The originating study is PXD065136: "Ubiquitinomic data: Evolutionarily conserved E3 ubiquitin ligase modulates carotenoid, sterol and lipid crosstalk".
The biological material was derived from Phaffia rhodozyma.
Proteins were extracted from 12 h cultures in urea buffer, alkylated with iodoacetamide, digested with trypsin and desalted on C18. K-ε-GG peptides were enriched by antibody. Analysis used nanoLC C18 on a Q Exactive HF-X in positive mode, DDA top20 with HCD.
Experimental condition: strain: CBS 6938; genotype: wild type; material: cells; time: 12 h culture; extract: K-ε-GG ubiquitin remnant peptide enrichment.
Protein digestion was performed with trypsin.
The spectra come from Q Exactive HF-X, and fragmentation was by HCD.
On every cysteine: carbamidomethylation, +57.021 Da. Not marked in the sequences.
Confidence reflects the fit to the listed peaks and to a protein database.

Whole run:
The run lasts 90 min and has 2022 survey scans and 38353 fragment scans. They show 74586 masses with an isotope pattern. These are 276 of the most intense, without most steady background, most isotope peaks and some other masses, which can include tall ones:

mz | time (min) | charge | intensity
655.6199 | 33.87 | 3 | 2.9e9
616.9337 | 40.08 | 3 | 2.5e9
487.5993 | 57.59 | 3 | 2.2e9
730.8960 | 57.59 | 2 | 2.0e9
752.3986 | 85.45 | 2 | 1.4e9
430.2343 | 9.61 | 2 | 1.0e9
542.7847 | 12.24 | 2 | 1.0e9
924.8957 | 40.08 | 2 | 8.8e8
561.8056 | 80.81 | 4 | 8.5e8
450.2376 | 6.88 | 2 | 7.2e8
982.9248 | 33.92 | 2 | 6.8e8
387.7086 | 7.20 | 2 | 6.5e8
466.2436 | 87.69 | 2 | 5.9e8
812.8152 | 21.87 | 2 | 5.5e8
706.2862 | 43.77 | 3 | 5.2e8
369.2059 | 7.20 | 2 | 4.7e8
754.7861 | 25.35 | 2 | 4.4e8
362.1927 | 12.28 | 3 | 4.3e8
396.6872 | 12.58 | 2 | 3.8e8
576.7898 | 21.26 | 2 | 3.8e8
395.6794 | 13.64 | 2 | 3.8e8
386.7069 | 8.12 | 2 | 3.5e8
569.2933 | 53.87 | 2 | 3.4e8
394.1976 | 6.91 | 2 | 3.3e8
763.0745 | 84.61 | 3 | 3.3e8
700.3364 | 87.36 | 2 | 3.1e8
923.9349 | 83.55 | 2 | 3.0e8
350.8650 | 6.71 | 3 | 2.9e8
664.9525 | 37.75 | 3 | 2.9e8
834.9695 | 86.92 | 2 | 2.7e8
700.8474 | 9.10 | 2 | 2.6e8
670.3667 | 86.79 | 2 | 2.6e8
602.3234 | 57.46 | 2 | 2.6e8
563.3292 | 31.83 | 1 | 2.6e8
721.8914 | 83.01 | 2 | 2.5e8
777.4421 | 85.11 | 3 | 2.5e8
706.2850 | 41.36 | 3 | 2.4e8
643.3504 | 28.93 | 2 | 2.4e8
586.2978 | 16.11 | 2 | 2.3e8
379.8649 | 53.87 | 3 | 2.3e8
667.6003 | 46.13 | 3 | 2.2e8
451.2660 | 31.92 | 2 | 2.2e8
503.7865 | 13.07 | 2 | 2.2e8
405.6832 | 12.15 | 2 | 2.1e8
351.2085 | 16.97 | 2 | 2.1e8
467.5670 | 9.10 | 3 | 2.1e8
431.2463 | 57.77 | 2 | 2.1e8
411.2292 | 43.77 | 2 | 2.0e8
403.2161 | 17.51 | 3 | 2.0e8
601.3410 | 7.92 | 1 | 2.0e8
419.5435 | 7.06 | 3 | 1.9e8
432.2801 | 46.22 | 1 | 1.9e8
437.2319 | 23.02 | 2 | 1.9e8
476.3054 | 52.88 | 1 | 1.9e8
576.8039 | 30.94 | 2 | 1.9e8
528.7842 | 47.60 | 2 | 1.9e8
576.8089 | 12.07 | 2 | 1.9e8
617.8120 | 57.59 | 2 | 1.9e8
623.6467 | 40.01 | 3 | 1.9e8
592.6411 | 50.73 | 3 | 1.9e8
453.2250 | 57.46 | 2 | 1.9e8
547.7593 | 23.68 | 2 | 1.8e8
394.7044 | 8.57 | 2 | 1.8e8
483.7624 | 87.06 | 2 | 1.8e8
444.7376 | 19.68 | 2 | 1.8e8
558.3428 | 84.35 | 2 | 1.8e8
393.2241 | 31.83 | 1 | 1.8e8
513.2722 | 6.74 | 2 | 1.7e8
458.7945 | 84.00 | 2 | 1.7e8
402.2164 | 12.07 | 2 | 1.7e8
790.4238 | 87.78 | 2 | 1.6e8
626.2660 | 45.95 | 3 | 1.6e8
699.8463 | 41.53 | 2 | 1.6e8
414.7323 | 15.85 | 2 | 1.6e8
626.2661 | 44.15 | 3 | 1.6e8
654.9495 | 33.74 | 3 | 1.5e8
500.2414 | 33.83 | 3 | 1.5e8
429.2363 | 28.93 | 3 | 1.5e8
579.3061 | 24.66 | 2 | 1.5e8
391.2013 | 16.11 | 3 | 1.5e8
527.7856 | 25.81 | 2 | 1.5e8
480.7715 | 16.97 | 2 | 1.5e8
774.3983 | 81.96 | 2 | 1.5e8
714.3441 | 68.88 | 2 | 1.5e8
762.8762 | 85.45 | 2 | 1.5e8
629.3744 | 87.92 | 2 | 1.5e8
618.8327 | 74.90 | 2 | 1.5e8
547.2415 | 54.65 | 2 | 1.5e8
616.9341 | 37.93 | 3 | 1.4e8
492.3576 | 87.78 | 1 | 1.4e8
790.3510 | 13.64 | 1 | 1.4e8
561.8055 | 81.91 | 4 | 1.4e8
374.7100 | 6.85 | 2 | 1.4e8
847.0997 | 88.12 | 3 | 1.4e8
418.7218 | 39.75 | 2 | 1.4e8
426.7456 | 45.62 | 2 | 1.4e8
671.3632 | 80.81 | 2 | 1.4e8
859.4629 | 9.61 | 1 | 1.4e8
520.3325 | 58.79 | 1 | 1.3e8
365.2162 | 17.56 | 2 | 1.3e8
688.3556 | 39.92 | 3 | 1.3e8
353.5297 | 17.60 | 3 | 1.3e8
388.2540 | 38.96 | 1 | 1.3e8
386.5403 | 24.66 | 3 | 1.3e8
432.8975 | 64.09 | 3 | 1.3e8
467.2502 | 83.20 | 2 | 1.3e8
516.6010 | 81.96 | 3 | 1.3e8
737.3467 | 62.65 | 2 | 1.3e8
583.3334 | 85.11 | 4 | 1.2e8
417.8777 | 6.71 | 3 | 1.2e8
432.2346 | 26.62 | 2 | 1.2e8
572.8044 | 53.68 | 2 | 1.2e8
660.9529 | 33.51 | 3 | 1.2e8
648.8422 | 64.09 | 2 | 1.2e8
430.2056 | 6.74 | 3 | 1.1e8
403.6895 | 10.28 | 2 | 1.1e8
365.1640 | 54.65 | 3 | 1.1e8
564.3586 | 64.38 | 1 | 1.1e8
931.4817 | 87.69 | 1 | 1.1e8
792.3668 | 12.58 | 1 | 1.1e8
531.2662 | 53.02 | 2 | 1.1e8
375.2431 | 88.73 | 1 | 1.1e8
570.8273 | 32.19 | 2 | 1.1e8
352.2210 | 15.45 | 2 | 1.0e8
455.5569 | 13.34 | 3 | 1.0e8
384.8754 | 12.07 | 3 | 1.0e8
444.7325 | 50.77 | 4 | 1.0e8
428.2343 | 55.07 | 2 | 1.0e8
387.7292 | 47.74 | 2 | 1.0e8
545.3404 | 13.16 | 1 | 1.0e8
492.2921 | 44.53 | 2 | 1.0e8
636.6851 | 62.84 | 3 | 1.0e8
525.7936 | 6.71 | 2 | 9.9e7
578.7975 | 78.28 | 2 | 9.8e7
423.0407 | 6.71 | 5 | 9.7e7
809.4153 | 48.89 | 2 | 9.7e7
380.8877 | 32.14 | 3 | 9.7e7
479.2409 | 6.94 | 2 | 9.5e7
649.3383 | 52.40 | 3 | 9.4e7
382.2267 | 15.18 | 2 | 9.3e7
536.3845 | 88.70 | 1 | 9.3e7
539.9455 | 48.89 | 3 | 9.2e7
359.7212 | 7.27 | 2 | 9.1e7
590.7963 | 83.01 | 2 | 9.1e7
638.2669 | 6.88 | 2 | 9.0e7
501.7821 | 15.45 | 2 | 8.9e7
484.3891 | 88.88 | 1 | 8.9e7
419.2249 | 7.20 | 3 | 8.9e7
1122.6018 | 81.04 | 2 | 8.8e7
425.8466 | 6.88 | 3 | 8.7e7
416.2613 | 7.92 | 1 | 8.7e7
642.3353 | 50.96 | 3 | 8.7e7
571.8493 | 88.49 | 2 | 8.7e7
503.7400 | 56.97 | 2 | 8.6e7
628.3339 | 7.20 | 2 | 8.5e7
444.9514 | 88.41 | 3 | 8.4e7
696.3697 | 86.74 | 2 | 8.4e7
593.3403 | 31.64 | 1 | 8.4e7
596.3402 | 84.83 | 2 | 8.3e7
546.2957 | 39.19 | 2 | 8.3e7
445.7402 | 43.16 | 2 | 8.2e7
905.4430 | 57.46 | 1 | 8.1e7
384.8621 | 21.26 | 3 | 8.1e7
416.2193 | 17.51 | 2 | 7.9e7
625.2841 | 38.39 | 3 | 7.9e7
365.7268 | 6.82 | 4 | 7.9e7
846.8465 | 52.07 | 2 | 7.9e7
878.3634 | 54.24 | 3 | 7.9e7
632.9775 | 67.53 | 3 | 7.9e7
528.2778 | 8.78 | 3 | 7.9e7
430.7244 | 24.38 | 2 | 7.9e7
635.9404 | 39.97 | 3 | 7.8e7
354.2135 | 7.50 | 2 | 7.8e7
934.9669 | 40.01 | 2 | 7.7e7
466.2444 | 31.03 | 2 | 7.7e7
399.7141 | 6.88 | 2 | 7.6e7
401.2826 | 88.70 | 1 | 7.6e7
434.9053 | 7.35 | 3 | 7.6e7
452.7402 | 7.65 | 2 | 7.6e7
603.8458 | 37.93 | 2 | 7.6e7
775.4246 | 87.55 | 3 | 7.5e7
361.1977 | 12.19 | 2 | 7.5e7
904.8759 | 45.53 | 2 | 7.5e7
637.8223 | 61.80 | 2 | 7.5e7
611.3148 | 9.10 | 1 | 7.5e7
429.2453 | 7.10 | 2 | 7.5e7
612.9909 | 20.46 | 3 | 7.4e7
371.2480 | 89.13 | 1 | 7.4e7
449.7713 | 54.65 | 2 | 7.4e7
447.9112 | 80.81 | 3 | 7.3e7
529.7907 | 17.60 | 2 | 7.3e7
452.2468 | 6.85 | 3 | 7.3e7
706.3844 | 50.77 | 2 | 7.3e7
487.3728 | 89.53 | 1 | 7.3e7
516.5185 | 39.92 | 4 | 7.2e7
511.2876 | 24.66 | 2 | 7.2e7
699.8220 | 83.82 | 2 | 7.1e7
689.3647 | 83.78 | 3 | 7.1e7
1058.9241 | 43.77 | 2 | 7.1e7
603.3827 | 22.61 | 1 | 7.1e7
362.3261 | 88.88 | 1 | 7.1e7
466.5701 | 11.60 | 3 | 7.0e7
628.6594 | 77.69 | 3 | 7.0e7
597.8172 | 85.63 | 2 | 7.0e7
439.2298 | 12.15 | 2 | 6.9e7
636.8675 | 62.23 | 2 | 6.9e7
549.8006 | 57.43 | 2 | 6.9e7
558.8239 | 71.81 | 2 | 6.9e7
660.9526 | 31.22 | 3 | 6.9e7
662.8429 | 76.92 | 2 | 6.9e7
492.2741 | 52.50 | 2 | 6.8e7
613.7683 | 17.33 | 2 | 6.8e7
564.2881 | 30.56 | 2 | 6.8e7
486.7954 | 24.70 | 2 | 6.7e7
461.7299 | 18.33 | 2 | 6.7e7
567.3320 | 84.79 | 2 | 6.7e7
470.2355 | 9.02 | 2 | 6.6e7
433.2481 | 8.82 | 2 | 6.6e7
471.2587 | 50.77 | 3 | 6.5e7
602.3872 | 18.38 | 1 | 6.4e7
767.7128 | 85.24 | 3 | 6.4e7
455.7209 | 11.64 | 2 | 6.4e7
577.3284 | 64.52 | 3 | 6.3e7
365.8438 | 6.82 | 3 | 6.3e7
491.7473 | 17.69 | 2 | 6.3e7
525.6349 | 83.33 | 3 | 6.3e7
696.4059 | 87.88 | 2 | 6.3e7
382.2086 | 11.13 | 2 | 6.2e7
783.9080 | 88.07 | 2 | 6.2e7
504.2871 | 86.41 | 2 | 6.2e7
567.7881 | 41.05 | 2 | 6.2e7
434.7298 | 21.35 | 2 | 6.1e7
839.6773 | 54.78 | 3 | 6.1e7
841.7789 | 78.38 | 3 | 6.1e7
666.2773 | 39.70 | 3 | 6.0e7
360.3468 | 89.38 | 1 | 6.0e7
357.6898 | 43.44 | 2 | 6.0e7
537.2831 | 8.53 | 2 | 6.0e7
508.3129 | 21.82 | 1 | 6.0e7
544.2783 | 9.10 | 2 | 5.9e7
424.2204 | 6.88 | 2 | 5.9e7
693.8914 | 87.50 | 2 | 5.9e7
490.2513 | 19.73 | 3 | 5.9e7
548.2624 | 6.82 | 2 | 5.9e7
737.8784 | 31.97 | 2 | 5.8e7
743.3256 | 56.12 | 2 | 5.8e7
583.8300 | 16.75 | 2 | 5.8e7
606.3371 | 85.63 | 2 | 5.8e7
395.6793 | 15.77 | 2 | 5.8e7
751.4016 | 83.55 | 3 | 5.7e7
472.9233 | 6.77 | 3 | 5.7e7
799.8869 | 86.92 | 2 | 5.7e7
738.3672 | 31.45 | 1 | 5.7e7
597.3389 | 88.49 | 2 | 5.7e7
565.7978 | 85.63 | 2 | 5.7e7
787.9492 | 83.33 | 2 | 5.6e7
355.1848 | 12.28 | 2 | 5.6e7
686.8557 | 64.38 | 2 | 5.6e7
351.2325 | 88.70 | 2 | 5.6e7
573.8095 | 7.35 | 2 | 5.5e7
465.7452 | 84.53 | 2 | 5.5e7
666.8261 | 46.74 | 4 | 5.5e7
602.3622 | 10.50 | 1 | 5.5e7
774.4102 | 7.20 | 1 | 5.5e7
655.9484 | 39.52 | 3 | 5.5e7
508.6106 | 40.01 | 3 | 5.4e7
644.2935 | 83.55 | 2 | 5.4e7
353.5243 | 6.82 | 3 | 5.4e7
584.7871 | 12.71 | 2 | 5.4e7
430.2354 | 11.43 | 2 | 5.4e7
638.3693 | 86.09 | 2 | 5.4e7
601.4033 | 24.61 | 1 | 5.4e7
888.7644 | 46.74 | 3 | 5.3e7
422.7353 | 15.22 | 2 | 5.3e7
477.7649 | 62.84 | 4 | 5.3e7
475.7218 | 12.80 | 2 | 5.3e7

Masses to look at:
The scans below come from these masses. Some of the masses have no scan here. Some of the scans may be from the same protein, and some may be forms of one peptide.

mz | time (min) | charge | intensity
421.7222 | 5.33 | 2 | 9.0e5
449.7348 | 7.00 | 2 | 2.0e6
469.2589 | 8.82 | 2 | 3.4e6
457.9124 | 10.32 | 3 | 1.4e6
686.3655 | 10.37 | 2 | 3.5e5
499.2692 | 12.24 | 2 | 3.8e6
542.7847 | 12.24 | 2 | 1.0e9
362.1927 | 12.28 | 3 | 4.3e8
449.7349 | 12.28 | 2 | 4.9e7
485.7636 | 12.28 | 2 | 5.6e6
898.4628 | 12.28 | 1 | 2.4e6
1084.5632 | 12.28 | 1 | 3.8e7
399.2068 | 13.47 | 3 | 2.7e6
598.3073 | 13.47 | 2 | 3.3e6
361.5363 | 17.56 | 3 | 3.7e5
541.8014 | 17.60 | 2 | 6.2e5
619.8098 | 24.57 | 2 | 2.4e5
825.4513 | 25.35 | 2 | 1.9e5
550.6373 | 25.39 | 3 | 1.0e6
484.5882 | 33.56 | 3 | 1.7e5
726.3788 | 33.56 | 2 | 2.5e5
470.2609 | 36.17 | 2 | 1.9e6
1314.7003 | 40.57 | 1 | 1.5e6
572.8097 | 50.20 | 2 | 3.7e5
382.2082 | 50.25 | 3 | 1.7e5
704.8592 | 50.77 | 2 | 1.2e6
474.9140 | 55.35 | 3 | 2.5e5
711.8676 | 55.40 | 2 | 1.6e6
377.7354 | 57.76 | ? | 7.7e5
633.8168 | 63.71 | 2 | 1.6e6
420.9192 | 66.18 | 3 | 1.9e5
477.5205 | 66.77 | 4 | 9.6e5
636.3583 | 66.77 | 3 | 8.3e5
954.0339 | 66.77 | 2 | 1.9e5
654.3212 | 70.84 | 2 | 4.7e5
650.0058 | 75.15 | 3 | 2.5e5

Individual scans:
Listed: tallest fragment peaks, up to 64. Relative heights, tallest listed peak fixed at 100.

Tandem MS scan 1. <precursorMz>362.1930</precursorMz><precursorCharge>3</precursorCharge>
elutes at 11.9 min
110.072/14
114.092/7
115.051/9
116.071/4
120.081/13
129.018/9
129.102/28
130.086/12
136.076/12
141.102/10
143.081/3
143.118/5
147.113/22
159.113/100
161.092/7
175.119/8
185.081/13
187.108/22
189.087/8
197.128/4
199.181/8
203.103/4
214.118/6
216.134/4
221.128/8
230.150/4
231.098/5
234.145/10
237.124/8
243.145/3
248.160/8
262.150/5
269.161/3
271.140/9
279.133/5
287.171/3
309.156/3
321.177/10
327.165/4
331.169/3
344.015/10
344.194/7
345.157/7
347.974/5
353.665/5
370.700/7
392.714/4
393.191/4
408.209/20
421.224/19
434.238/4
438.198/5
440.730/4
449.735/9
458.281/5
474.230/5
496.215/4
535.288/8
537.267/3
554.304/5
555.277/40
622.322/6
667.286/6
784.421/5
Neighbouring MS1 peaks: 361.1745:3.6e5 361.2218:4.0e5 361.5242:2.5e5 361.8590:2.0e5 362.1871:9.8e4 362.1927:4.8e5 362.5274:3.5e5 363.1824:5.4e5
Assignments: 120.081 is F immonium | 129.102 is y1-18 | 130.086 is y1-17 | 147.113 is y1 | 159.113 is a2 | 161.092 is y3^2 | 187.108 is b2 | 216.134 is y2-18 | 234.145 is y2 | 321.177 is y3 | 344.194 is int. TK(+114.04) | 408.209 is y4 | 440.730 is y7-18^2 | 449.735 is y7^2 | 537.267 is y5-18 | 555.277 is y5
What it could be: {"SVTK(+114.04)FSSSK": "almost certain"}

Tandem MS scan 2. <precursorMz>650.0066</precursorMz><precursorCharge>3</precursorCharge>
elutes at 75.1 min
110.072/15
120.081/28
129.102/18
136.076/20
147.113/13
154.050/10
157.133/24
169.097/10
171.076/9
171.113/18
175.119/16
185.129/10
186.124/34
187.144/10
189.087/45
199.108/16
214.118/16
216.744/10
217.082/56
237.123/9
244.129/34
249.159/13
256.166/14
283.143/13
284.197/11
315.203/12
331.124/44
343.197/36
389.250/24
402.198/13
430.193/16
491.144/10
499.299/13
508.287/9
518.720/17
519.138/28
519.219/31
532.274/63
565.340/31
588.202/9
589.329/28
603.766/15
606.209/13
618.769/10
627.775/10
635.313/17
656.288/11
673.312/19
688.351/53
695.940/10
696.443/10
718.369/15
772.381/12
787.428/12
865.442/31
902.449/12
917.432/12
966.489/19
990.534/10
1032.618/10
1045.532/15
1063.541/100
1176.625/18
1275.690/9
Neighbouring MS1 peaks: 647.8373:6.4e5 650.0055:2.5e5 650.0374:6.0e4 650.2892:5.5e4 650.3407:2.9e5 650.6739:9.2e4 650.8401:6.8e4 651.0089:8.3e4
Assignments: 120.081 is F immonium | 129.102 is y1-18 | 147.113 is y1 | 171.113 is int. PT-28 | 186.124 is int. NV-28 | 189.087 is a2 | 199.108 is int. PT | 214.118 is int. NV | 217.082 is b2 | 244.129 is int. VSG | 256.166 is int. GVV | 331.124 is b3 | 343.197 is int. VSGV | 389.250 is y2 | 402.198 is a4 | 430.193 is b4 | 532.274 is y8^2 | 589.329 is y4 | 656.288 is b7-17 | 673.312 is b7 | 718.369 is y5 | 772.381 is b8 | 865.442 is y6 | 966.489 is y7 | 1045.532 is y8-18 | 1063.541 is y8 | 1176.625 is y9 | 1275.690 is y10
What it could be: {"SENVSGVVLPTFEAEK(+114.04)K": "almost certain"}

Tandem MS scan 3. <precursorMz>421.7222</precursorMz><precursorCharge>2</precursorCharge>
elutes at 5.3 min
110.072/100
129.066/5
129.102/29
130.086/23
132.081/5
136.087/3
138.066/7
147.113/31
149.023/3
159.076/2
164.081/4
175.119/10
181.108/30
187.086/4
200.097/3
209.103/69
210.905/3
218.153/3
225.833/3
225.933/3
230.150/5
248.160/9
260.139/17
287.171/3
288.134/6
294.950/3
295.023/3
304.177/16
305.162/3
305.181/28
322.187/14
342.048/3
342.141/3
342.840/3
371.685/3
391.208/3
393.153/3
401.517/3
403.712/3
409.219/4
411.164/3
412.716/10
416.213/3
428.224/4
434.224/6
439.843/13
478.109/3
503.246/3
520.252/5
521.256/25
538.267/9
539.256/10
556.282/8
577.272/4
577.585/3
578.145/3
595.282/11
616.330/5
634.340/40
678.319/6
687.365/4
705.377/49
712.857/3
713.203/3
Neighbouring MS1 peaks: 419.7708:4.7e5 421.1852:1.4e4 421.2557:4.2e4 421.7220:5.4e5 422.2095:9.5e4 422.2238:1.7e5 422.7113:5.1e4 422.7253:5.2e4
Assignments: 110.072 is H immonium | 129.102 is y1-18 | 130.086 is y1-17 | 147.113 is y1 | 159.076 is int. GT | 181.108 is a2 | 209.103 is b2 | 230.150 is y2-18 | 248.160 is y2 | 287.171 is y3-18 | 304.177 is b3-18 | 305.181 is y3 | 322.187 is b3 | 391.208 is b4-18 | 409.219 is b4 | 412.716 is parent-18^2 | 416.213 is y4-18 | 434.224 is y4 | 503.246 is y5-18 | 520.252 is b5-18 | 521.256 is y5 | 538.267 is b5 | 577.272 is b6-18 | 595.282 is b6 | 616.330 is y6-18 | 634.340 is y6 | 678.319 is b7-18 | 687.365 is y7-18 | 705.377 is y7
What it could be: {"HAISEGTK": "almost certain"}

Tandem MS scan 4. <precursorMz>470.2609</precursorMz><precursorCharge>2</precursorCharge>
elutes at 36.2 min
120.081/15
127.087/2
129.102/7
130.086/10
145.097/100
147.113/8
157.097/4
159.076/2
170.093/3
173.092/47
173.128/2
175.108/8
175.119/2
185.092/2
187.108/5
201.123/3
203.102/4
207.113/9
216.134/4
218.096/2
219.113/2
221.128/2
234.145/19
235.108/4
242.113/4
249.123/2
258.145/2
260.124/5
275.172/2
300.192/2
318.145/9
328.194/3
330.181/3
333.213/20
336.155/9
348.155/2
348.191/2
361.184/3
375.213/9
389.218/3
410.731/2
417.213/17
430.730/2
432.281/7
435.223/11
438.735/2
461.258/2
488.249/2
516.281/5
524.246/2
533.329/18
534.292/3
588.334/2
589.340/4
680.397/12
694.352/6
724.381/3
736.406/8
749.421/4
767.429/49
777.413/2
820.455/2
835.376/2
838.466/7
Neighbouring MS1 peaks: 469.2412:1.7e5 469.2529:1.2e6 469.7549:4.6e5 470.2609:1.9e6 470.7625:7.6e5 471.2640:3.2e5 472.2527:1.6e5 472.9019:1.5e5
Assignments: 120.081 is F immonium | 129.102 is y1-18 | 130.086 is y1-17 | 145.097 is a2 | 147.113 is y1 | 159.076 is int. AS | 173.092 is b2 | 173.128 is int. TV-28 | 187.108 is int. VS | 201.123 is int. TV | 207.113 is int. SF-28 | 216.134 is y2-18 | 221.128 is int. FT-28 | 234.145 is y2 | 235.108 is int. SF | 242.113 is b3-18 | 249.123 is int. FT | 260.124 is b3 | 300.192 is int. TVV | 318.145 is int. SFT-18 | 330.181 is int. FTV-18 | 333.213 is y3 | 336.155 is int. SFT | 348.191 is int. FTV | 375.213 is y7-18^2 | 410.731 is y8-18^2 | 432.281 is y4 | 435.223 is int. SFTV | 461.258 is parent-18^2 | 533.329 is y5 | 680.397 is y6 | 749.421 is y7-18 | 767.429 is y7 | 820.455 is y8-18 | 838.466 is y8
What it could be: {"TASFTVVSK": "almost certain"}

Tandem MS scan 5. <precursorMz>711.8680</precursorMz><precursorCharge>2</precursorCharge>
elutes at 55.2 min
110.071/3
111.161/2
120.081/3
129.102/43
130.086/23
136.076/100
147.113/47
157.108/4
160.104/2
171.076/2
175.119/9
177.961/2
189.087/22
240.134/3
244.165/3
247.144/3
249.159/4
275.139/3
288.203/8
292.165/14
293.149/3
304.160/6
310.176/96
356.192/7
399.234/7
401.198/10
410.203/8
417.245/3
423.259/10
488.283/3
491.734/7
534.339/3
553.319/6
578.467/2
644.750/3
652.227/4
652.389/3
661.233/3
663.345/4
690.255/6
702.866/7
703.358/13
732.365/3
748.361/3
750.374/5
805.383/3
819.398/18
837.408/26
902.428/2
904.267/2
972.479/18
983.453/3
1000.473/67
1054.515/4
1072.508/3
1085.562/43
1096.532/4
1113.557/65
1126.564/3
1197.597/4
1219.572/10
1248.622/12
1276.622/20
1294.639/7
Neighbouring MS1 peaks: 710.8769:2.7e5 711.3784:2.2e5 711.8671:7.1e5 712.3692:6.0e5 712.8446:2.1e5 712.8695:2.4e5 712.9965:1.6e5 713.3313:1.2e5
Assignments: 129.102 is y1-18 | 130.086 is y1-17 | 136.076 is Y immonium | 147.113 is y1 | 292.165 is y2-18 | 293.149 is y2-17 | 310.176 is y2 | 399.234 is b3 | 410.203 is b7-18^2 | 423.259 is y3 | 491.734 is b8-18^2 | 663.345 is b5 | 702.866 is parent-18^2 | 703.358 is parent-17^2 | 732.365 is b6-18 | 750.374 is b6 | 819.398 is b7-18 | 837.408 is b7 | 972.479 is a8 | 983.453 is b8-17 | 1000.473 is b8 | 1085.562 is a9 | 1096.532 is b9-17 | 1113.557 is b9 | 1248.622 is y10-18 | 1276.622 is b10
What it could be: {"RIETYSSYIYK": "almost certain"}

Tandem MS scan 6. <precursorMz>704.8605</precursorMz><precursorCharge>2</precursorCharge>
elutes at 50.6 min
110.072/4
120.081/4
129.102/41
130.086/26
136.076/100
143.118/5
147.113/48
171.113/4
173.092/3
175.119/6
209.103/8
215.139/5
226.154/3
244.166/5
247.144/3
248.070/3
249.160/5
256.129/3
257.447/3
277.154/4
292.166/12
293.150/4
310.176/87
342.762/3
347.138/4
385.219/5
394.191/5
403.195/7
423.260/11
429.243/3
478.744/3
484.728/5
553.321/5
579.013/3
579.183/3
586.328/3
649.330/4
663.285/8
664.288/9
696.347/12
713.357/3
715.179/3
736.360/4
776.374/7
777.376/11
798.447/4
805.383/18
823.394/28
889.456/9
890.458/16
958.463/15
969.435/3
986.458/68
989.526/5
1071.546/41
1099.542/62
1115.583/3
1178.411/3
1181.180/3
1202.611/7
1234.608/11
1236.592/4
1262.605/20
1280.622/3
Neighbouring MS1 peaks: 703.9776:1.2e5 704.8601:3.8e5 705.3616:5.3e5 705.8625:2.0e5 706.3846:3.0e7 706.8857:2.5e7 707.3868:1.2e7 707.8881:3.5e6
Assignments: 129.102 is y1-18 | 130.086 is y1-17 | 136.076 is Y immonium | 147.113 is y1 | 249.160 is int. YI-28 | 277.154 is int. YI | 292.166 is y2-18 | 293.150 is y2-17 | 310.176 is y2 | 385.219 is b3 | 403.195 is b7-18^2 | 423.260 is y3 | 484.728 is b8-18^2 | 586.328 is y4 | 649.330 is b5 | 696.347 is parent-17^2 | 736.360 is b6 | 805.383 is b7-18 | 823.394 is b7 | 958.463 is a8 | 969.435 is b8-17 | 986.458 is b8 | 1071.546 is a9 | 1099.542 is b9 | 1234.608 is y10-18 | 1262.605 is b10
What it could be: {"RVETYSSYIYK": "almost certain"}

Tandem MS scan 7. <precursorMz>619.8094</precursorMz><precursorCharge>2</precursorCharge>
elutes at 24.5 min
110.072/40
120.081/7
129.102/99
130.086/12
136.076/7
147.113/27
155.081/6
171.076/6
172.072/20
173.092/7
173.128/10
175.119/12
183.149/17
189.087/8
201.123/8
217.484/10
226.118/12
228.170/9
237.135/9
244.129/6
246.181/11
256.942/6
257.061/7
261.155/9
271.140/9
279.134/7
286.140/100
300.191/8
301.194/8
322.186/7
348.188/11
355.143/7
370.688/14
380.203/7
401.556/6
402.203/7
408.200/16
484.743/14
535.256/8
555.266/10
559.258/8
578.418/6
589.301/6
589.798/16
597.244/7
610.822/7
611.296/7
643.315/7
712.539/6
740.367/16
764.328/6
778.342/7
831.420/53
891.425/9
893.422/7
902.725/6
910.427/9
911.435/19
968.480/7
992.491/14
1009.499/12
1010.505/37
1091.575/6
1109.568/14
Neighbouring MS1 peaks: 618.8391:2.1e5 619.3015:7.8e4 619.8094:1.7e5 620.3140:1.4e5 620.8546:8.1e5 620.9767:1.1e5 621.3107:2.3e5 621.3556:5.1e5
Assignments: 110.072 is H immonium | 129.102 is y1-18 | 130.086 is y1-17 | 147.113 is y1 | 172.072 is b1 | 244.129 is y2-17 | 261.155 is y2 | 271.140 is b2 | 348.188 is y3 | 380.203 is a3 | 408.200 is b3 | 484.743 is y9^2 | 611.296 is parent-17^2 | 778.342 is b7 | 831.420 is y8 | 891.425 is b8 | 968.480 is y9
What it could be: {"(+43.01)-QVHPDTGISNK": "highly likely"}

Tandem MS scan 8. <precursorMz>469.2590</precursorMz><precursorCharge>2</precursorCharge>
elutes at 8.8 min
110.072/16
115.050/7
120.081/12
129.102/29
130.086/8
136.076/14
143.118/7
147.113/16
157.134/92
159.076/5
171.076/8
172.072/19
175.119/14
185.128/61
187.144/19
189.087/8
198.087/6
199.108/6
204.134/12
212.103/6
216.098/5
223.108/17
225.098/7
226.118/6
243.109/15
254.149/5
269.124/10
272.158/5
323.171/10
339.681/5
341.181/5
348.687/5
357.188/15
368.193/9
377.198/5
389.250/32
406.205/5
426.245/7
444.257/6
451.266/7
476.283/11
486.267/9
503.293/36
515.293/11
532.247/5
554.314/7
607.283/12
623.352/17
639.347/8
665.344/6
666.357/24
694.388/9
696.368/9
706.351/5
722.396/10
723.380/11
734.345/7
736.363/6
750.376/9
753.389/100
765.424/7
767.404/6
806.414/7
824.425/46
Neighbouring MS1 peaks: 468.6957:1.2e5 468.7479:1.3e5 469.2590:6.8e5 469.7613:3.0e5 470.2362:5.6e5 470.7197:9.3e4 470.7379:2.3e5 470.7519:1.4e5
Assignments: 129.102 is y1-18 | 130.086 is y1-17 | 136.076 is Y immonium | 147.113 is y1 | 157.134 is a2 | 159.076 is int. AS | 185.128 is b2 | 254.149 is b3-18 | 272.158 is b3 | 357.188 is int. NK(+114.04) | 368.193 is y5-18^2 | 377.198 is y5^2 | 389.250 is y2 | 486.267 is y3-17 | 503.293 is y3 | 607.283 is int. SYNK(+114.04) | 666.357 is y4 | 736.363 is y5-17 | 753.389 is y5 | 806.414 is y6-18 | 824.425 is y6
What it could be: {"LASYNK(+114.04)K": "almost certain"}

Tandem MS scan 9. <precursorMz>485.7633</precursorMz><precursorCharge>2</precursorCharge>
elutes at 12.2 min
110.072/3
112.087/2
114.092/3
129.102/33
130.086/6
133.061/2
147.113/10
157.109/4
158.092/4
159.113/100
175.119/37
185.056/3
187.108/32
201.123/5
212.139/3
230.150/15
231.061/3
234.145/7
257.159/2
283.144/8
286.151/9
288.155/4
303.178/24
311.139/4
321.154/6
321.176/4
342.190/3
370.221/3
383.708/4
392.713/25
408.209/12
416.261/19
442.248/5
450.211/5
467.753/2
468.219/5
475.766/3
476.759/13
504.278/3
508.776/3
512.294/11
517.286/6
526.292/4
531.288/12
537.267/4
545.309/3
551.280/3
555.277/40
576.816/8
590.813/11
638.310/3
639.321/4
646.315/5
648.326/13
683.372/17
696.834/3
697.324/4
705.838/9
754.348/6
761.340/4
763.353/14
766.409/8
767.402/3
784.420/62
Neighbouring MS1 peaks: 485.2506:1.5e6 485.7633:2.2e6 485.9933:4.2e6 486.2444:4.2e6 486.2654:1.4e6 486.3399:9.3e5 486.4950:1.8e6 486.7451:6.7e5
Compared with scan 1, the neutral mass is about 114.05 Da lighter. The peaks in common include that scan's b2, y1, y2, y3, y4 and y5. Moved by the same mass, divided by the ion's charge: scan 1's y7^2 to 392.713.
Assignments: 129.102 is y1-18 | 130.086 is y1-17 | 147.113 is y1 | 159.113 is a2 | 187.108 is b2 | 201.123 is int. VT | 212.139 is int. TK-18 | 230.150 is int. TK | 234.145 is y2 | 288.155 is b3 | 321.176 is y3 | 342.190 is y6^2 | 383.708 is y7-18^2 | 392.713 is y7^2 | 408.209 is y4 | 442.248 is y8^2 | 476.759 is parent-18^2 | 537.267 is y5-18 | 545.309 is b5-18 | 555.277 is y5 | 683.372 is y6 | 766.409 is y7-18 | 784.420 is y7
What it could be: {"SVTKFSSSK": "almost certain"}

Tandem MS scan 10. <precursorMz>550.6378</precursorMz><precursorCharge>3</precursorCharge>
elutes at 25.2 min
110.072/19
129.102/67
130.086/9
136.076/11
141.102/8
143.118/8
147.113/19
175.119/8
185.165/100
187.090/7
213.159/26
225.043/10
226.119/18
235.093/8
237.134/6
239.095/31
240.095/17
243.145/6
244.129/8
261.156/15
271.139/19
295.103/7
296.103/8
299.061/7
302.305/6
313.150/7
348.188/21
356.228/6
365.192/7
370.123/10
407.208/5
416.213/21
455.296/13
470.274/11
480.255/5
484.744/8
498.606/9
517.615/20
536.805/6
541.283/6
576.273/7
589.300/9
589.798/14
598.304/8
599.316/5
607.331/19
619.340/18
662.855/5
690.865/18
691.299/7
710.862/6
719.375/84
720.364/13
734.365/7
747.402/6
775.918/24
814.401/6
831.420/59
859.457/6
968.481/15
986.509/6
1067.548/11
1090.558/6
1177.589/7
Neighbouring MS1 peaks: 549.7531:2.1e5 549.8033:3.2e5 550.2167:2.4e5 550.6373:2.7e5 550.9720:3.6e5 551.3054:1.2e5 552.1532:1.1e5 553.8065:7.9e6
Compared with scan 7, the neutral mass is about 411.29 Da heavier. The peaks in common include scan 7's y1, y2, y3, y8, y9 and y9^2.
Assignments: 110.072 is H immonium | 129.102 is y1-18 | 130.086 is y1-17 | 147.113 is y1 | 185.165 is a2 | 213.159 is b2 | 237.134 is int. VH | 243.145 is y2-18 | 244.129 is y2-17 | 261.156 is y2 | 348.188 is y3 | 356.228 is int. LK(+114.04) | 365.192 is int. QVH | 407.208 is y8-18^2 | 416.213 is y8^2 | 455.296 is b3 | 470.274 is int. K(+114.04)QV | 484.744 is y9^2 | 517.615 is y13^3 | 589.300 is y11-18^2 | 589.798 is y11-17^2 | 598.304 is y11^2 | 607.331 is int. K(+114.04)QVH | 619.340 is y6 | 710.862 is y12-17^2 | 719.375 is y12^2 | 734.365 is y7 | 775.918 is y13^2 | 814.401 is y8-17 | 831.420 is y8 | 968.481 is y9 | 1067.548 is y10 | 1177.589 is y11-18
What it could be: {"VLK(+114.04)QVHPDTGISNK": "almost certain"}

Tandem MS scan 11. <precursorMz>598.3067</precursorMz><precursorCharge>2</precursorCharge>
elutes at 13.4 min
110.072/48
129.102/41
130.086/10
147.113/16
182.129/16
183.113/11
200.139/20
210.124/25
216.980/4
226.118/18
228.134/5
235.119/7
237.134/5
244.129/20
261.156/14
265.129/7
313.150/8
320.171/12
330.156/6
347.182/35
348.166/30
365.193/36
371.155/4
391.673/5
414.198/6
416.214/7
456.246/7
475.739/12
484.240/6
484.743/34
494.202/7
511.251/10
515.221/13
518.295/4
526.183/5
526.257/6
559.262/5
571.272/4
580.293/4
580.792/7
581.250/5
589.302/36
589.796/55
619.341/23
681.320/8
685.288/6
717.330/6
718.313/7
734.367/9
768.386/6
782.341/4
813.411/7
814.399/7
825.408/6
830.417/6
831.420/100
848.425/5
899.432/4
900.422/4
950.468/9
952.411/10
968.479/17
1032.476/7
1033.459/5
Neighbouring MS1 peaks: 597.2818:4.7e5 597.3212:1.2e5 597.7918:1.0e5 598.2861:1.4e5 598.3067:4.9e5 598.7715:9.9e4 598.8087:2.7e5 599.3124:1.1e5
Relative to scan 7, this peptide measures about 43.01 Da lighter. Recurring here: that scan's y1, y2, y8, y9 and y9^2. Moved by the same mass: scan 7's b2 to 228.134, b3 to 365.193, b8 to 848.425.
Assignments: 110.072 is H immonium | 129.102 is y1-18 | 130.086 is y1-17 | 147.113 is y1 | 200.139 is a2 | 210.124 is b2-18 | 228.134 is b2 | 235.119 is int. HP | 237.134 is int. VH | 244.129 is y2-17 | 261.156 is y2 | 347.182 is b3-18 | 348.166 is b3-17 | 365.193 is b3 | 371.155 is int. PDTG | 416.214 is y8^2 | 475.739 is y9-18^2 | 484.240 is int. PDTGI | 484.743 is y9^2 | 518.295 is y5 | 559.262 is b5-18 | 571.272 is int. PDTGIS | 589.302 is parent-18^2 | 589.796 is parent-17^2 | 619.341 is y6 | 717.330 is b7-18 | 718.313 is b7-17 | 734.367 is y7 | 813.411 is y8-18 | 814.399 is y8-17 | 830.417 is b8-18 | 831.420 is y8 | 848.425 is b8 | 950.468 is y9-18 | 968.479 is y9 | 1032.476 is b10-17
What it could be: {"QVHPDTGISNK": "almost certain"}

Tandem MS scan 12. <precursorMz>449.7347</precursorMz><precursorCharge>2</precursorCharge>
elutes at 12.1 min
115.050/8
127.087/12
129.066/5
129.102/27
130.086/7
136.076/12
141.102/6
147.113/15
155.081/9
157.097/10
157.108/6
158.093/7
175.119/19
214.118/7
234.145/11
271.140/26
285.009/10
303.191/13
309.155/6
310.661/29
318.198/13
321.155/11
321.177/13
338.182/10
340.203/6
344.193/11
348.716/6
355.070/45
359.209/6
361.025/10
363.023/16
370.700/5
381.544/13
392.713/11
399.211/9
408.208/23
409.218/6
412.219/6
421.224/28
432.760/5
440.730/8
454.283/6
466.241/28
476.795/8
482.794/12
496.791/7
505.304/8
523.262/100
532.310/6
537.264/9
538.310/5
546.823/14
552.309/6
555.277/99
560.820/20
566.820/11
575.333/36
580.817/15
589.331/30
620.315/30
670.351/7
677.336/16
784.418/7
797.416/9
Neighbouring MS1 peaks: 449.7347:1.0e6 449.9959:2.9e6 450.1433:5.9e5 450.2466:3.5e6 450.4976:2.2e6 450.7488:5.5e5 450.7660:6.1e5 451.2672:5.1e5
Against scan 1, this peptide measures about 186.10 Da lighter. The two peak together, so the shorter may have broken off the longer in the ion source. Shared peaks include that scan's y1, y2, y3, y4 and y5.
Assignments: 129.102 is y1-18 | 130.086 is y1-17 | 147.113 is y1 | 234.145 is y2 | 321.177 is y3 | 344.193 is b2 | 399.211 is y6^2 | 408.208 is y4 | 440.730 is parent-18^2 | 537.264 is y5-18 | 555.277 is y5 | 797.416 is y6
What it could be: {"TK(+114.04)FSSSK": "almost certain"}

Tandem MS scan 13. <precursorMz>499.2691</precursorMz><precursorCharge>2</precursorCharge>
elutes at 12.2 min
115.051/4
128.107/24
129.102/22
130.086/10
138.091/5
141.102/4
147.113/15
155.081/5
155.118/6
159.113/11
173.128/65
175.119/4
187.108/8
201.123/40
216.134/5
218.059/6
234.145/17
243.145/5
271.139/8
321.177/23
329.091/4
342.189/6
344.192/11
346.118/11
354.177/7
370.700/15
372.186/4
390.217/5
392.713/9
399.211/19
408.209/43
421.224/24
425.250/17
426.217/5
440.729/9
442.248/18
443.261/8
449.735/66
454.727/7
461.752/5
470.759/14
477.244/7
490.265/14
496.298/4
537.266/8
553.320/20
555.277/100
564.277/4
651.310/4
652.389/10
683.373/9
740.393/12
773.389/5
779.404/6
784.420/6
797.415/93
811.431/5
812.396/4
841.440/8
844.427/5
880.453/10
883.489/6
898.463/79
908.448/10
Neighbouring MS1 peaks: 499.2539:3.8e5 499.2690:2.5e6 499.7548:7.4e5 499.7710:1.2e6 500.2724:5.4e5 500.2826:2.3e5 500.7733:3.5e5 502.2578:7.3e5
Compared with scan 1, the neutral mass is about 87.03 Da lighter. The peaks in common include that scan's y1, y2, y3, y4, y5 and y7^2.
Assignments: 129.102 is y1-18 | 130.086 is y1-17 | 147.113 is y1 | 173.128 is a2 | 201.123 is b2 | 216.134 is y2-18 | 234.145 is y2 | 321.177 is y3 | 344.192 is int. TK(+114.04) | 399.211 is y6^2 | 408.209 is y4 | 425.250 is b3-18 | 426.217 is b7^2 | 440.729 is y7-18^2 | 443.261 is b3 | 449.735 is y7^2 | 477.244 is int. K(+114.04)FS | 490.265 is parent-18^2 | 537.266 is y5-18 | 555.277 is y5 | 564.277 is int. K(+114.04)FSS | 779.404 is y6-18 | 797.415 is y6 | 880.453 is y7-18 | 898.463 is y7
What it could be: {"VTK(+114.04)FSSSK": "almost certain"}

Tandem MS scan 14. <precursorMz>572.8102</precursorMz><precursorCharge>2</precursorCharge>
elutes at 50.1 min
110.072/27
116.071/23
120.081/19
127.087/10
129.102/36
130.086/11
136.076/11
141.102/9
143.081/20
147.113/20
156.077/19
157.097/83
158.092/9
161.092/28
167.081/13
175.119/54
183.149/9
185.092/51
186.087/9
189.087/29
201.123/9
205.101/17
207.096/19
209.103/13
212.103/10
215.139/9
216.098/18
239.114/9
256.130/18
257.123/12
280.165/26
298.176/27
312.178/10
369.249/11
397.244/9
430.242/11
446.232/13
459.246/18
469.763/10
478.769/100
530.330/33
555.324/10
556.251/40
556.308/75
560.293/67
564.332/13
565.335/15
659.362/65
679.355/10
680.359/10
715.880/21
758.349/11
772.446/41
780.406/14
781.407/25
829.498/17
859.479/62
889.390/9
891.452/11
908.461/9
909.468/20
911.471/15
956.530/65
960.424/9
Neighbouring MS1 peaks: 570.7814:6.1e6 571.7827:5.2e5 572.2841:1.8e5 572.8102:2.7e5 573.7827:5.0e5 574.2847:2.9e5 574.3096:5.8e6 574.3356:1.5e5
Assignments: 110.072 is H immonium | 120.081 is F immonium | 157.097 is int. PS-28 | 158.092 is y1-17 | 161.092 is a2 | 167.081 is int. PS-18 | 175.119 is y1 | 185.092 is int. PS | 189.087 is b2 | 201.123 is int. SL | 280.165 is int. PSL-18 | 298.176 is int. PSL | 312.178 is y2 | 397.244 is int. PSLV | 430.242 is y7^2 | 459.246 is y3 | 469.763 is y8-18^2 | 478.769 is y8^2 | 560.293 is y4 | 659.362 is y5 | 772.446 is y6 | 859.479 is y7 | 956.530 is y8
What it could be: {"STPSLVTFHR": "almost certain"}

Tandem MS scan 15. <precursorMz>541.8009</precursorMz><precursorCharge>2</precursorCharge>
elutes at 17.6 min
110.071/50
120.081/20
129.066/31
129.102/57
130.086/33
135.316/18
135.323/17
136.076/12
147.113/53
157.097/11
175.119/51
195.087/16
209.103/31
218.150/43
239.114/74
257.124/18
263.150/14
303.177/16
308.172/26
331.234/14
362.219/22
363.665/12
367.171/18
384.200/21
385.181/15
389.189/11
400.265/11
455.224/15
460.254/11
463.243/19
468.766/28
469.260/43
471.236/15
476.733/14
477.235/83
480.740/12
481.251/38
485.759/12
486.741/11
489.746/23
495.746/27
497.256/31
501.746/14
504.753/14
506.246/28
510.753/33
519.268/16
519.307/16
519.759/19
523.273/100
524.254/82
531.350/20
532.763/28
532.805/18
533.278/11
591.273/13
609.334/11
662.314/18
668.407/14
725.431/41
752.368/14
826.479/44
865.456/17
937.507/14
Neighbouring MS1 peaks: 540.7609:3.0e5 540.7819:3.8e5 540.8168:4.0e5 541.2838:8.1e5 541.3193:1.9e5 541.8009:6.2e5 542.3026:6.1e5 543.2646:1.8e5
Assignments: 110.071 is H immonium | 129.066 is b2 | 129.102 is y1-18 | 130.086 is y1-17 | 147.113 is y1 | 218.150 is y2 | 239.114 is b3-18 | 257.124 is b3 | 331.234 is y3 | 468.766 is y9-18^2 | 469.260 is y9-17^2 | 531.350 is y5 | 668.407 is y6 | 725.431 is y7 | 752.368 is b8 | 826.479 is y8 | 865.456 is b9 | 937.507 is y9-17
What it could be: {"GAQTGHSLLAK": "almost certain"}

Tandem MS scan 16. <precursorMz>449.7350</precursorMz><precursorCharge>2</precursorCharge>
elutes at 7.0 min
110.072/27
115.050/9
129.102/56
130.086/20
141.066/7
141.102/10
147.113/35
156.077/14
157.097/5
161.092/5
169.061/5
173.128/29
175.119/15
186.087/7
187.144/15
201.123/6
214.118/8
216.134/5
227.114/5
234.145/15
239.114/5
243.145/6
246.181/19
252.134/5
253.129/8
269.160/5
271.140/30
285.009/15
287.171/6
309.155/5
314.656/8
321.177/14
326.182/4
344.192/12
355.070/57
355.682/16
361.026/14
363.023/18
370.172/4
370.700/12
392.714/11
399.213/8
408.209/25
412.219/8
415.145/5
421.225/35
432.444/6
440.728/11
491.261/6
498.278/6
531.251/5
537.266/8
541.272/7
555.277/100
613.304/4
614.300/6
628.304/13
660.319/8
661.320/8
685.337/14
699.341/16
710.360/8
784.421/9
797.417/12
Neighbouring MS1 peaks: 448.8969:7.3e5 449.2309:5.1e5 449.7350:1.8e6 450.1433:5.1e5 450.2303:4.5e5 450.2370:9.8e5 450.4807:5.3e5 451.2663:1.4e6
The same precursor as scan 12, but 5 min earlier. Recurring here: scan 12's b2, y1, y2, y3, y4, y5, y6 and y6^2.
Assignments: 129.102 is y1-18 | 130.086 is y1-17 | 147.113 is y1 | 216.134 is y2-18 | 234.145 is y2 | 321.177 is y3 | 326.182 is b2-18 | 344.192 is b2 | 399.213 is y6^2 | 408.209 is y4 | 440.728 is parent-18^2 | 491.261 is b3 | 537.266 is y5-18 | 555.277 is y5 | 797.417 is y6
What it could be: {"TK(+114.04)FSSSK": "almost certain"}

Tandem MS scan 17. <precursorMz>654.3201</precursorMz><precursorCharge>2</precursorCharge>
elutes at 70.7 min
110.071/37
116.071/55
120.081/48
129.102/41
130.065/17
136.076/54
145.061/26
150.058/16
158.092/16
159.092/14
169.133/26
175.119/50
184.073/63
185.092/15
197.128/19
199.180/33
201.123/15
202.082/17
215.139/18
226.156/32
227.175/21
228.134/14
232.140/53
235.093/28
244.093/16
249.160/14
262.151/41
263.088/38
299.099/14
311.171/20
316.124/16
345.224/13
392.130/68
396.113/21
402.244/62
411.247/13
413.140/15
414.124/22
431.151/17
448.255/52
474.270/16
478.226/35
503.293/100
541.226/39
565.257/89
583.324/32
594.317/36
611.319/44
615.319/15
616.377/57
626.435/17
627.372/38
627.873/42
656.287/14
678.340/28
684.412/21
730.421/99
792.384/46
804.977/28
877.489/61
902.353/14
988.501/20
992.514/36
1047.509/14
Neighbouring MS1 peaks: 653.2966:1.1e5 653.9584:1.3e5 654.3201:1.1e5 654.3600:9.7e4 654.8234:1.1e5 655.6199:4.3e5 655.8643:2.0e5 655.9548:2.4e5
Assignments: 120.081 is F immonium | 145.061 is b2 | 158.092 is y1-17 | 175.119 is y1 | 184.073 is b3-18 | 202.082 is b3 | 228.134 is int. GLG | 232.140 is y2 | 299.099 is b4-17 | 316.124 is b4 | 345.224 is y3 | 402.244 is y4 | 413.140 is b5-18 | 414.124 is b5-17 | 431.151 is b5 | 503.293 is y5 | 616.377 is y6 | 730.421 is y7 | 877.489 is y8 | 992.514 is y9
What it could be: {"SGGNDFNLTGLGR": "almost certain"}

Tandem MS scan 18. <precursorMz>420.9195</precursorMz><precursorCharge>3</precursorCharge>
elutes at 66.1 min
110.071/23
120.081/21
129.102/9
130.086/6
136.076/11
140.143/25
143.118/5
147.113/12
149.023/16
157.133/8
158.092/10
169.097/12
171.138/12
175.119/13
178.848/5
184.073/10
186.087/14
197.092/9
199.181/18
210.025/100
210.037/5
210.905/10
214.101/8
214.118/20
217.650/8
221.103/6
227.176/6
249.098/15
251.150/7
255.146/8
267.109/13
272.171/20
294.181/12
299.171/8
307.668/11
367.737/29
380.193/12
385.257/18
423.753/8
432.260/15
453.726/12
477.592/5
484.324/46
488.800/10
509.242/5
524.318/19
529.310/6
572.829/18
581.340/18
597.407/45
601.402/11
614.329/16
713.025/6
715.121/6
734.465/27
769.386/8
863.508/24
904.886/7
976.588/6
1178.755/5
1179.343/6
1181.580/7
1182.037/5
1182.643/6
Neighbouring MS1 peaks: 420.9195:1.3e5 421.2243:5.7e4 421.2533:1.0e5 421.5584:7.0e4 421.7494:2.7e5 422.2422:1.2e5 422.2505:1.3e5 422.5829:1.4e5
Assignments: 110.071 is H immonium | 158.092 is y1-17 | 175.119 is y1 | 186.087 is int. NA | 197.092 is b2-17 | 214.118 is b2 | 249.098 is int. EH-18 | 251.150 is int. HI | 255.146 is y2-17 | 267.109 is int. EH | 272.171 is y2 | 299.171 is int. NAI | 367.737 is y6^2 | 380.193 is int. IEH | 385.257 is y3 | 432.260 is y7^2 | 484.324 is y4 | 488.800 is y8^2 | 524.318 is y9^2 | 572.829 is y10-17^2 | 581.340 is y10^2 | 597.407 is y5 | 734.465 is y6 | 863.508 is y7 | 976.588 is y8
What it could be: {"VNAIEHIVIPR": "almost certain"}

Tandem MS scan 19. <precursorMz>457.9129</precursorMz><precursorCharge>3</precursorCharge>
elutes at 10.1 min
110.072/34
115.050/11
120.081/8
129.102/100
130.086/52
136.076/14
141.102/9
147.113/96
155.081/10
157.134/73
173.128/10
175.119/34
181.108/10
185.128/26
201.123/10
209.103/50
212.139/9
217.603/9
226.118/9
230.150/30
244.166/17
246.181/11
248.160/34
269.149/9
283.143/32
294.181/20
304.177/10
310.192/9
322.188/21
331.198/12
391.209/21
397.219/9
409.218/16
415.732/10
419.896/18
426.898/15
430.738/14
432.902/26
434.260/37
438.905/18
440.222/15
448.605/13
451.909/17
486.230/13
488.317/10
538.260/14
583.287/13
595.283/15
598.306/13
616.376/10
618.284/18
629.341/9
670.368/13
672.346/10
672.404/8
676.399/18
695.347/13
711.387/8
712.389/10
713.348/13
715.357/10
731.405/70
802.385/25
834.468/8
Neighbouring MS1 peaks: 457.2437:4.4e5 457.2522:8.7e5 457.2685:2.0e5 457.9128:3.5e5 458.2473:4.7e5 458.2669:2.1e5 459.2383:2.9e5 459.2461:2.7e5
Against scan 3, this peptide measures about 529.29 Da heavier. The peaks in common include scan 3's b2, b3, b4, b5, b6, y1 and y2. Moved by the same mass: that scan's y3 to 834.468 (y7 here).
Assignments: 110.072 is H immonium | 129.102 is y1-18 | 130.086 is y1-17 | 147.113 is y1 | 181.108 is a2 | 209.103 is b2 | 230.150 is y2-18 | 248.160 is y2 | 304.177 is b3-18 | 322.188 is b3 | 391.209 is b4-18 | 409.218 is b4 | 434.260 is y4 | 451.909 is parent-18^3 | 538.260 is b5 | 595.283 is b6 | 676.399 is y5 | 834.468 is y7
What it could be: {"HAISEGTK(+114.04)SVTK": "almost certain"}

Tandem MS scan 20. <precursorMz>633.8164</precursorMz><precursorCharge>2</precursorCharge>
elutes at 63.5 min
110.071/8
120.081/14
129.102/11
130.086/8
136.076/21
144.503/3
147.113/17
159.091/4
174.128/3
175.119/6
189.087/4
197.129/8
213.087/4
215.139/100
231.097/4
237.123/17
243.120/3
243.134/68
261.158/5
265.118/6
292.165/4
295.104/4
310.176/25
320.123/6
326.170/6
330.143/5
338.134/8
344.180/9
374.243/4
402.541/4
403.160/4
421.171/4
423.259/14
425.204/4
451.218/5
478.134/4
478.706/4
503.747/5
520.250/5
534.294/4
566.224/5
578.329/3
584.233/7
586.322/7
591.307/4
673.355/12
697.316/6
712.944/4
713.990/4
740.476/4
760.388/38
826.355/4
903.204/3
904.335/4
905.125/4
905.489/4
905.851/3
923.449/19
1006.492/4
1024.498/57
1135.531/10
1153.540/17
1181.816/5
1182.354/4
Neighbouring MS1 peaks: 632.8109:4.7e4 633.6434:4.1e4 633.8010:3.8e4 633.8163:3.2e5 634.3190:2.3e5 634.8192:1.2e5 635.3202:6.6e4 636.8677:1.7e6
Compared with scan 5, the neutral mass is about 156.10 Da lighter. Shared peaks include scan 5's y1, y2 and y3. Shifted by that mass: scan 5's b3 to 243.134 (b2 here).
Assignments: 129.102 is y1-18 | 130.086 is y1-17 | 136.076 is Y immonium | 147.113 is y1 | 213.087 is int. ET-18 | 215.139 is a2 | 231.097 is int. ET | 237.123 is int. TY-28 | 243.134 is b2 | 265.118 is int. TY | 292.165 is y2-18 | 310.176 is y2 | 320.123 is int. YSS-18 | 326.170 is b3-18 | 338.134 is int. YSS | 344.180 is b3 | 423.259 is y3 | 451.218 is int. SSYI | 503.747 is y8-18^2 | 586.322 is y4 | 673.355 is y5 | 760.388 is y6 | 826.355 is b7-18 | 923.449 is y7 | 1006.492 is y8-18 | 1024.498 is y8 | 1135.531 is y9-18 | 1153.540 is y9
What it could be: {"IETYSSYIYK": "almost certain"}

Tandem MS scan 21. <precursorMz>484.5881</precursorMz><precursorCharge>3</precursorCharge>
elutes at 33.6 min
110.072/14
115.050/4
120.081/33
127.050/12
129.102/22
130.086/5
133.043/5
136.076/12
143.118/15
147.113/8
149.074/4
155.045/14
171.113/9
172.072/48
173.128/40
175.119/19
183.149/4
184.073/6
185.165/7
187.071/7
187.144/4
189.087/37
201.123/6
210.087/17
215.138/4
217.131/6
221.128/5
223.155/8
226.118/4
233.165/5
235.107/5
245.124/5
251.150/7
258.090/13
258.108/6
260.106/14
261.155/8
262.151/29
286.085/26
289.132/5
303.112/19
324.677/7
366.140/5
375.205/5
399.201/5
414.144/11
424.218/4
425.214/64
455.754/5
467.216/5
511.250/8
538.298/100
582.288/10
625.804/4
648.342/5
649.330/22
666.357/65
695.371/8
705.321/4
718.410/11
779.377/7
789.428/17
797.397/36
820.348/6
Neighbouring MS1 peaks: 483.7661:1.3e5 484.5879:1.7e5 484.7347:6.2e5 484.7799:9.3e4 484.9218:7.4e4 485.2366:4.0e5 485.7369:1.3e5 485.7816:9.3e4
Assignments: 129.102 is y1-18 | 130.086 is y1-17 | 136.076 is Y immonium | 143.118 is a2 | 147.113 is y1 | 171.113 is b2 | 261.155 is y2 | 424.218 is y3 | 511.250 is y4 | 582.288 is y5 | 695.371 is y6
What it could be: {"VAGEASK(+114.04)LASYNK": "highly likely"}
Probably mixed in: GNMQLYSR/2 at m/z 484.73, with 172.072 is b2 | 175.119 is y1 | 262.151 is y2 | 303.112 is b3 | 425.214 is y3 | 538.298 is y4 | 666.357 is y5 | 797.397 is y6

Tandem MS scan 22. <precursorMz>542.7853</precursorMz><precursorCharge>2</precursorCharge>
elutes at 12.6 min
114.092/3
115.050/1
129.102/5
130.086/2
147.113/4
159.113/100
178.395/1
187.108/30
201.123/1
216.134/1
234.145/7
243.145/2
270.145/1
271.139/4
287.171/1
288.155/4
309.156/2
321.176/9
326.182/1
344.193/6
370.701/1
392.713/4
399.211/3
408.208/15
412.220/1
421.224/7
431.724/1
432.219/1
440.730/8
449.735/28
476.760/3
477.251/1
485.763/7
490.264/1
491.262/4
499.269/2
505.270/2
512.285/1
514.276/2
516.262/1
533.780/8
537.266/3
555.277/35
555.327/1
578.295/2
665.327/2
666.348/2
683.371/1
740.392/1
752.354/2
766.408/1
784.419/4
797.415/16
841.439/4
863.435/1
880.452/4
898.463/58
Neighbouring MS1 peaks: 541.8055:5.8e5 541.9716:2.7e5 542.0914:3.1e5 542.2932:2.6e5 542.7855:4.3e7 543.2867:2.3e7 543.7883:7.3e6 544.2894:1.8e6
Same neutral mass as scan 1, in a different charge state. The peaks in common include scan 1's b2, y1, y2, y3, y4, y5 and y7^2.
Assignments: 129.102 is y1-18 | 130.086 is y1-17 | 147.113 is y1 | 159.113 is a2 | 187.108 is b2 | 201.123 is int. VT | 216.134 is y2-18 | 234.145 is y2 | 270.145 is b3-18 | 288.155 is b3 | 321.176 is y3 | 326.182 is int. TK(+114.04)-18 | 344.193 is int. TK(+114.04) | 399.211 is y6^2 | 408.208 is y4 | 440.730 is y7-18^2 | 449.735 is y7^2 | 490.264 is y8-18^2 | 491.262 is int. TK(+114.04)F | 499.269 is y8^2 | 512.285 is b4-18 | 533.780 is parent-18^2 | 537.266 is y5-18 | 555.277 is y5 | 578.295 is int. TK(+114.04)FS | 797.415 is y6 | 880.452 is y7-18 | 898.463 is y7
What it could be: {"SVTK(+114.04)FSSSK": "almost certain"}

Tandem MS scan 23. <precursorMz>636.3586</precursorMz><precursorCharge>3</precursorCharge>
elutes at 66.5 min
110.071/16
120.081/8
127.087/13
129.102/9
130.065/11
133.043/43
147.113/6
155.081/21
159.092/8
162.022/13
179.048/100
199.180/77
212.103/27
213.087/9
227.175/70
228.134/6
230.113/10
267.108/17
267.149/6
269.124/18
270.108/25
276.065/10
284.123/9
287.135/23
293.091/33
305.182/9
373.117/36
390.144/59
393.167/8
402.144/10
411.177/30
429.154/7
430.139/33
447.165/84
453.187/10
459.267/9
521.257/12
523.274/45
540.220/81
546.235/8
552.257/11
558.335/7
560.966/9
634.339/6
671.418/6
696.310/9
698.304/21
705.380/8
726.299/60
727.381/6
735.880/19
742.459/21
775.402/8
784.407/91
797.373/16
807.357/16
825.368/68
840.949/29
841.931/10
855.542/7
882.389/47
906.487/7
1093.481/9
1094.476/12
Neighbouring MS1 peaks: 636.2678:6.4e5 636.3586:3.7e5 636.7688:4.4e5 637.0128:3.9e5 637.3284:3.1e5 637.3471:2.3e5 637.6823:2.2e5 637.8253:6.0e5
Against scan 3, this peptide measures about 1064.62 Da heavier. The peaks in common include that scan's y1, y3, y5, y6 and y7.
Assignments: 110.071 is H immonium | 129.102 is y1-18 | 147.113 is y1 | 199.180 is a2 | 227.175 is b2 | 284.123 is int. PGE | 305.182 is y3 | 521.257 is y5 | 523.274 is y14^3 | 560.966 is y15^3 | 634.339 is y6 | 705.380 is y7 | 735.880 is y13^2 | 775.402 is y14-18^2 | 784.407 is y14^2 | 840.949 is y15^2
What it could be: {"LILPGELSK(+114.04)HAISEGTK": "almost certain"}
Probably mixed in: SWHEWVGPNC/2 at m/z 636.27, with 179.048 is y1 | 293.091 is y2 | 390.144 is y3 | 411.177 is b3 | 447.165 is y4 | 540.220 is b4 | 546.235 is y5 | 726.299 is b5 | 825.368 is b6 | 882.389 is b7 | 1093.481 is b9

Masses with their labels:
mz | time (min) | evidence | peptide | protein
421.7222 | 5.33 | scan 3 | HAISEGTK | Histone H2B (A0A0F7SVE7)
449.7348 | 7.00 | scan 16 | TK(+114.04)FSSSK | Histone H2B (A0A0F7SVE7)
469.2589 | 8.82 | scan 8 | LASYNK(+114.04)K | Histone H2B (A0A0F7SVE7)
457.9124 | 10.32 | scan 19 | HAISEGTK(+114.04)SVTK | Histone H2B (A0A0F7SVE7)
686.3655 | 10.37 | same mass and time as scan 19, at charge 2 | HAISEGTK(+114.04)SVTK | Histone H2B (A0A0F7SVE7)
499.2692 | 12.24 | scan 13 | VTK(+114.04)FSSSK | Histone H2B (A0A0F7SVE7)
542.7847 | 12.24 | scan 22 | SVTK(+114.04)FSSSK | Histone H2B (A0A0F7SVE7)
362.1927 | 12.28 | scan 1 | SVTK(+114.04)FSSSK | Histone H2B (A0A0F7SVE7)
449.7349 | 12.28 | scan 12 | TK(+114.04)FSSSK | Histone H2B (A0A0F7SVE7)
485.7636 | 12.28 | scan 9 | SVTKFSSSK | Histone H2B (A0A0F7SVE7)
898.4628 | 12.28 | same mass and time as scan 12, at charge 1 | TK(+114.04)FSSSK | Histone H2B (A0A0F7SVE7)
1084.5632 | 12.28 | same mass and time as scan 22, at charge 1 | SVTK(+114.04)FSSSK | Histone H2B (A0A0F7SVE7)
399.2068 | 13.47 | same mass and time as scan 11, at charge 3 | QVHPDTGISNK | Histone H2B (A0A0F7SVE7)
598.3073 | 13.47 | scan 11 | QVHPDTGISNK | Histone H2B (A0A0F7SVE7)
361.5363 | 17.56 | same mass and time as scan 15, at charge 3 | GAQTGHSLLAK | Vacuolar atp synthase subunit d (A0A0F7SPA5)
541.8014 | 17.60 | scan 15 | GAQTGHSLLAK | Vacuolar atp synthase subunit d (A0A0F7SPA5)
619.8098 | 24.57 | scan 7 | (+43.01)-QVHPDTGISNK | Histone H2B (A0A0F7SVE7)
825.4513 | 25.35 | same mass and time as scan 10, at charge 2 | VLK(+114.04)QVHPDTGISNK | Histone H2B (A0A0F7SVE7)
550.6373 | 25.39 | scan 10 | VLK(+114.04)QVHPDTGISNK | Histone H2B (A0A0F7SVE7)
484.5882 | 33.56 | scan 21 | VAGEASK(+114.04)LASYNK | Histone H2B (A0A0F7SVE7)
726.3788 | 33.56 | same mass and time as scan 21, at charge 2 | VAGEASK(+114.04)LASYNK | Histone H2B (A0A0F7SVE7)
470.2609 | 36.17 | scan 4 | TASFTVVSK | Vacuolar atp synthase subunit d (A0A0F7SPA5)
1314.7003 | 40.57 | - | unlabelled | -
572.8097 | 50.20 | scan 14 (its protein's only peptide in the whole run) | STPSLVTFHR | Nonsense-mediated decay protein Upf3 (A0A0F7SV13) (rests on one peptide)
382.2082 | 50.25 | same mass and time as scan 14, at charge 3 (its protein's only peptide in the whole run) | STPSLVTFHR | Nonsense-mediated decay protein Upf3 (A0A0F7SV13) (rests on one peptide)
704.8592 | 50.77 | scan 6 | RVETYSSYIYK | a variant or close relative of Histone H2B (A0A0F7SVE7)
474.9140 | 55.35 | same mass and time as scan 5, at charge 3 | RIETYSSYIYK | Histone H2B (A0A0F7SVE7)
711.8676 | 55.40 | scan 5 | RIETYSSYIYK | Histone H2B (A0A0F7SVE7)
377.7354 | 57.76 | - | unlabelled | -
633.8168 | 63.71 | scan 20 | IETYSSYIYK | Histone H2B (A0A0F7SVE7)
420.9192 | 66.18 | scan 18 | VNAIEHIVIPR | Vacuolar atp synthase subunit d (A0A0F7SPA5)
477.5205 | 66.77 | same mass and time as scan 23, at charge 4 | LILPGELSK(+114.04)HAISEGTK | Histone H2B (A0A0F7SVE7)
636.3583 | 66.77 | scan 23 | LILPGELSK(+114.04)HAISEGTK | Histone H2B (A0A0F7SVE7)
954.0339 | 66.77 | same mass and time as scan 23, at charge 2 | LILPGELSK(+114.04)HAISEGTK | Histone H2B (A0A0F7SVE7)
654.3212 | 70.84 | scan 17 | SGGNDFNLTGLGR | Vacuolar atp synthase subunit d (A0A0F7SPA5)
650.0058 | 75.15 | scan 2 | SENVSGVVLPTFEAEK(+114.04)K | Vacuolar atp synthase subunit d (A0A0F7SPA5)

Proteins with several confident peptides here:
- Scans 1, 3, 5, 6, 7, 8, 9, 10, 11, 12, 13, 16, 19, 20, 21, 22 and 23: 13 peptides of Histone H2B (A0A0F7SVE7, Phaffia rhodozyma) or of its close relatives.
- Scans 2, 4, 15, 17 and 18: 5 peptides of Vacuolar atp synthase subunit d (A0A0F7SPA5, Phaffia rhodozyma). These scans cover residues 20-30, 84-122 and 165-175 of its 257 residues.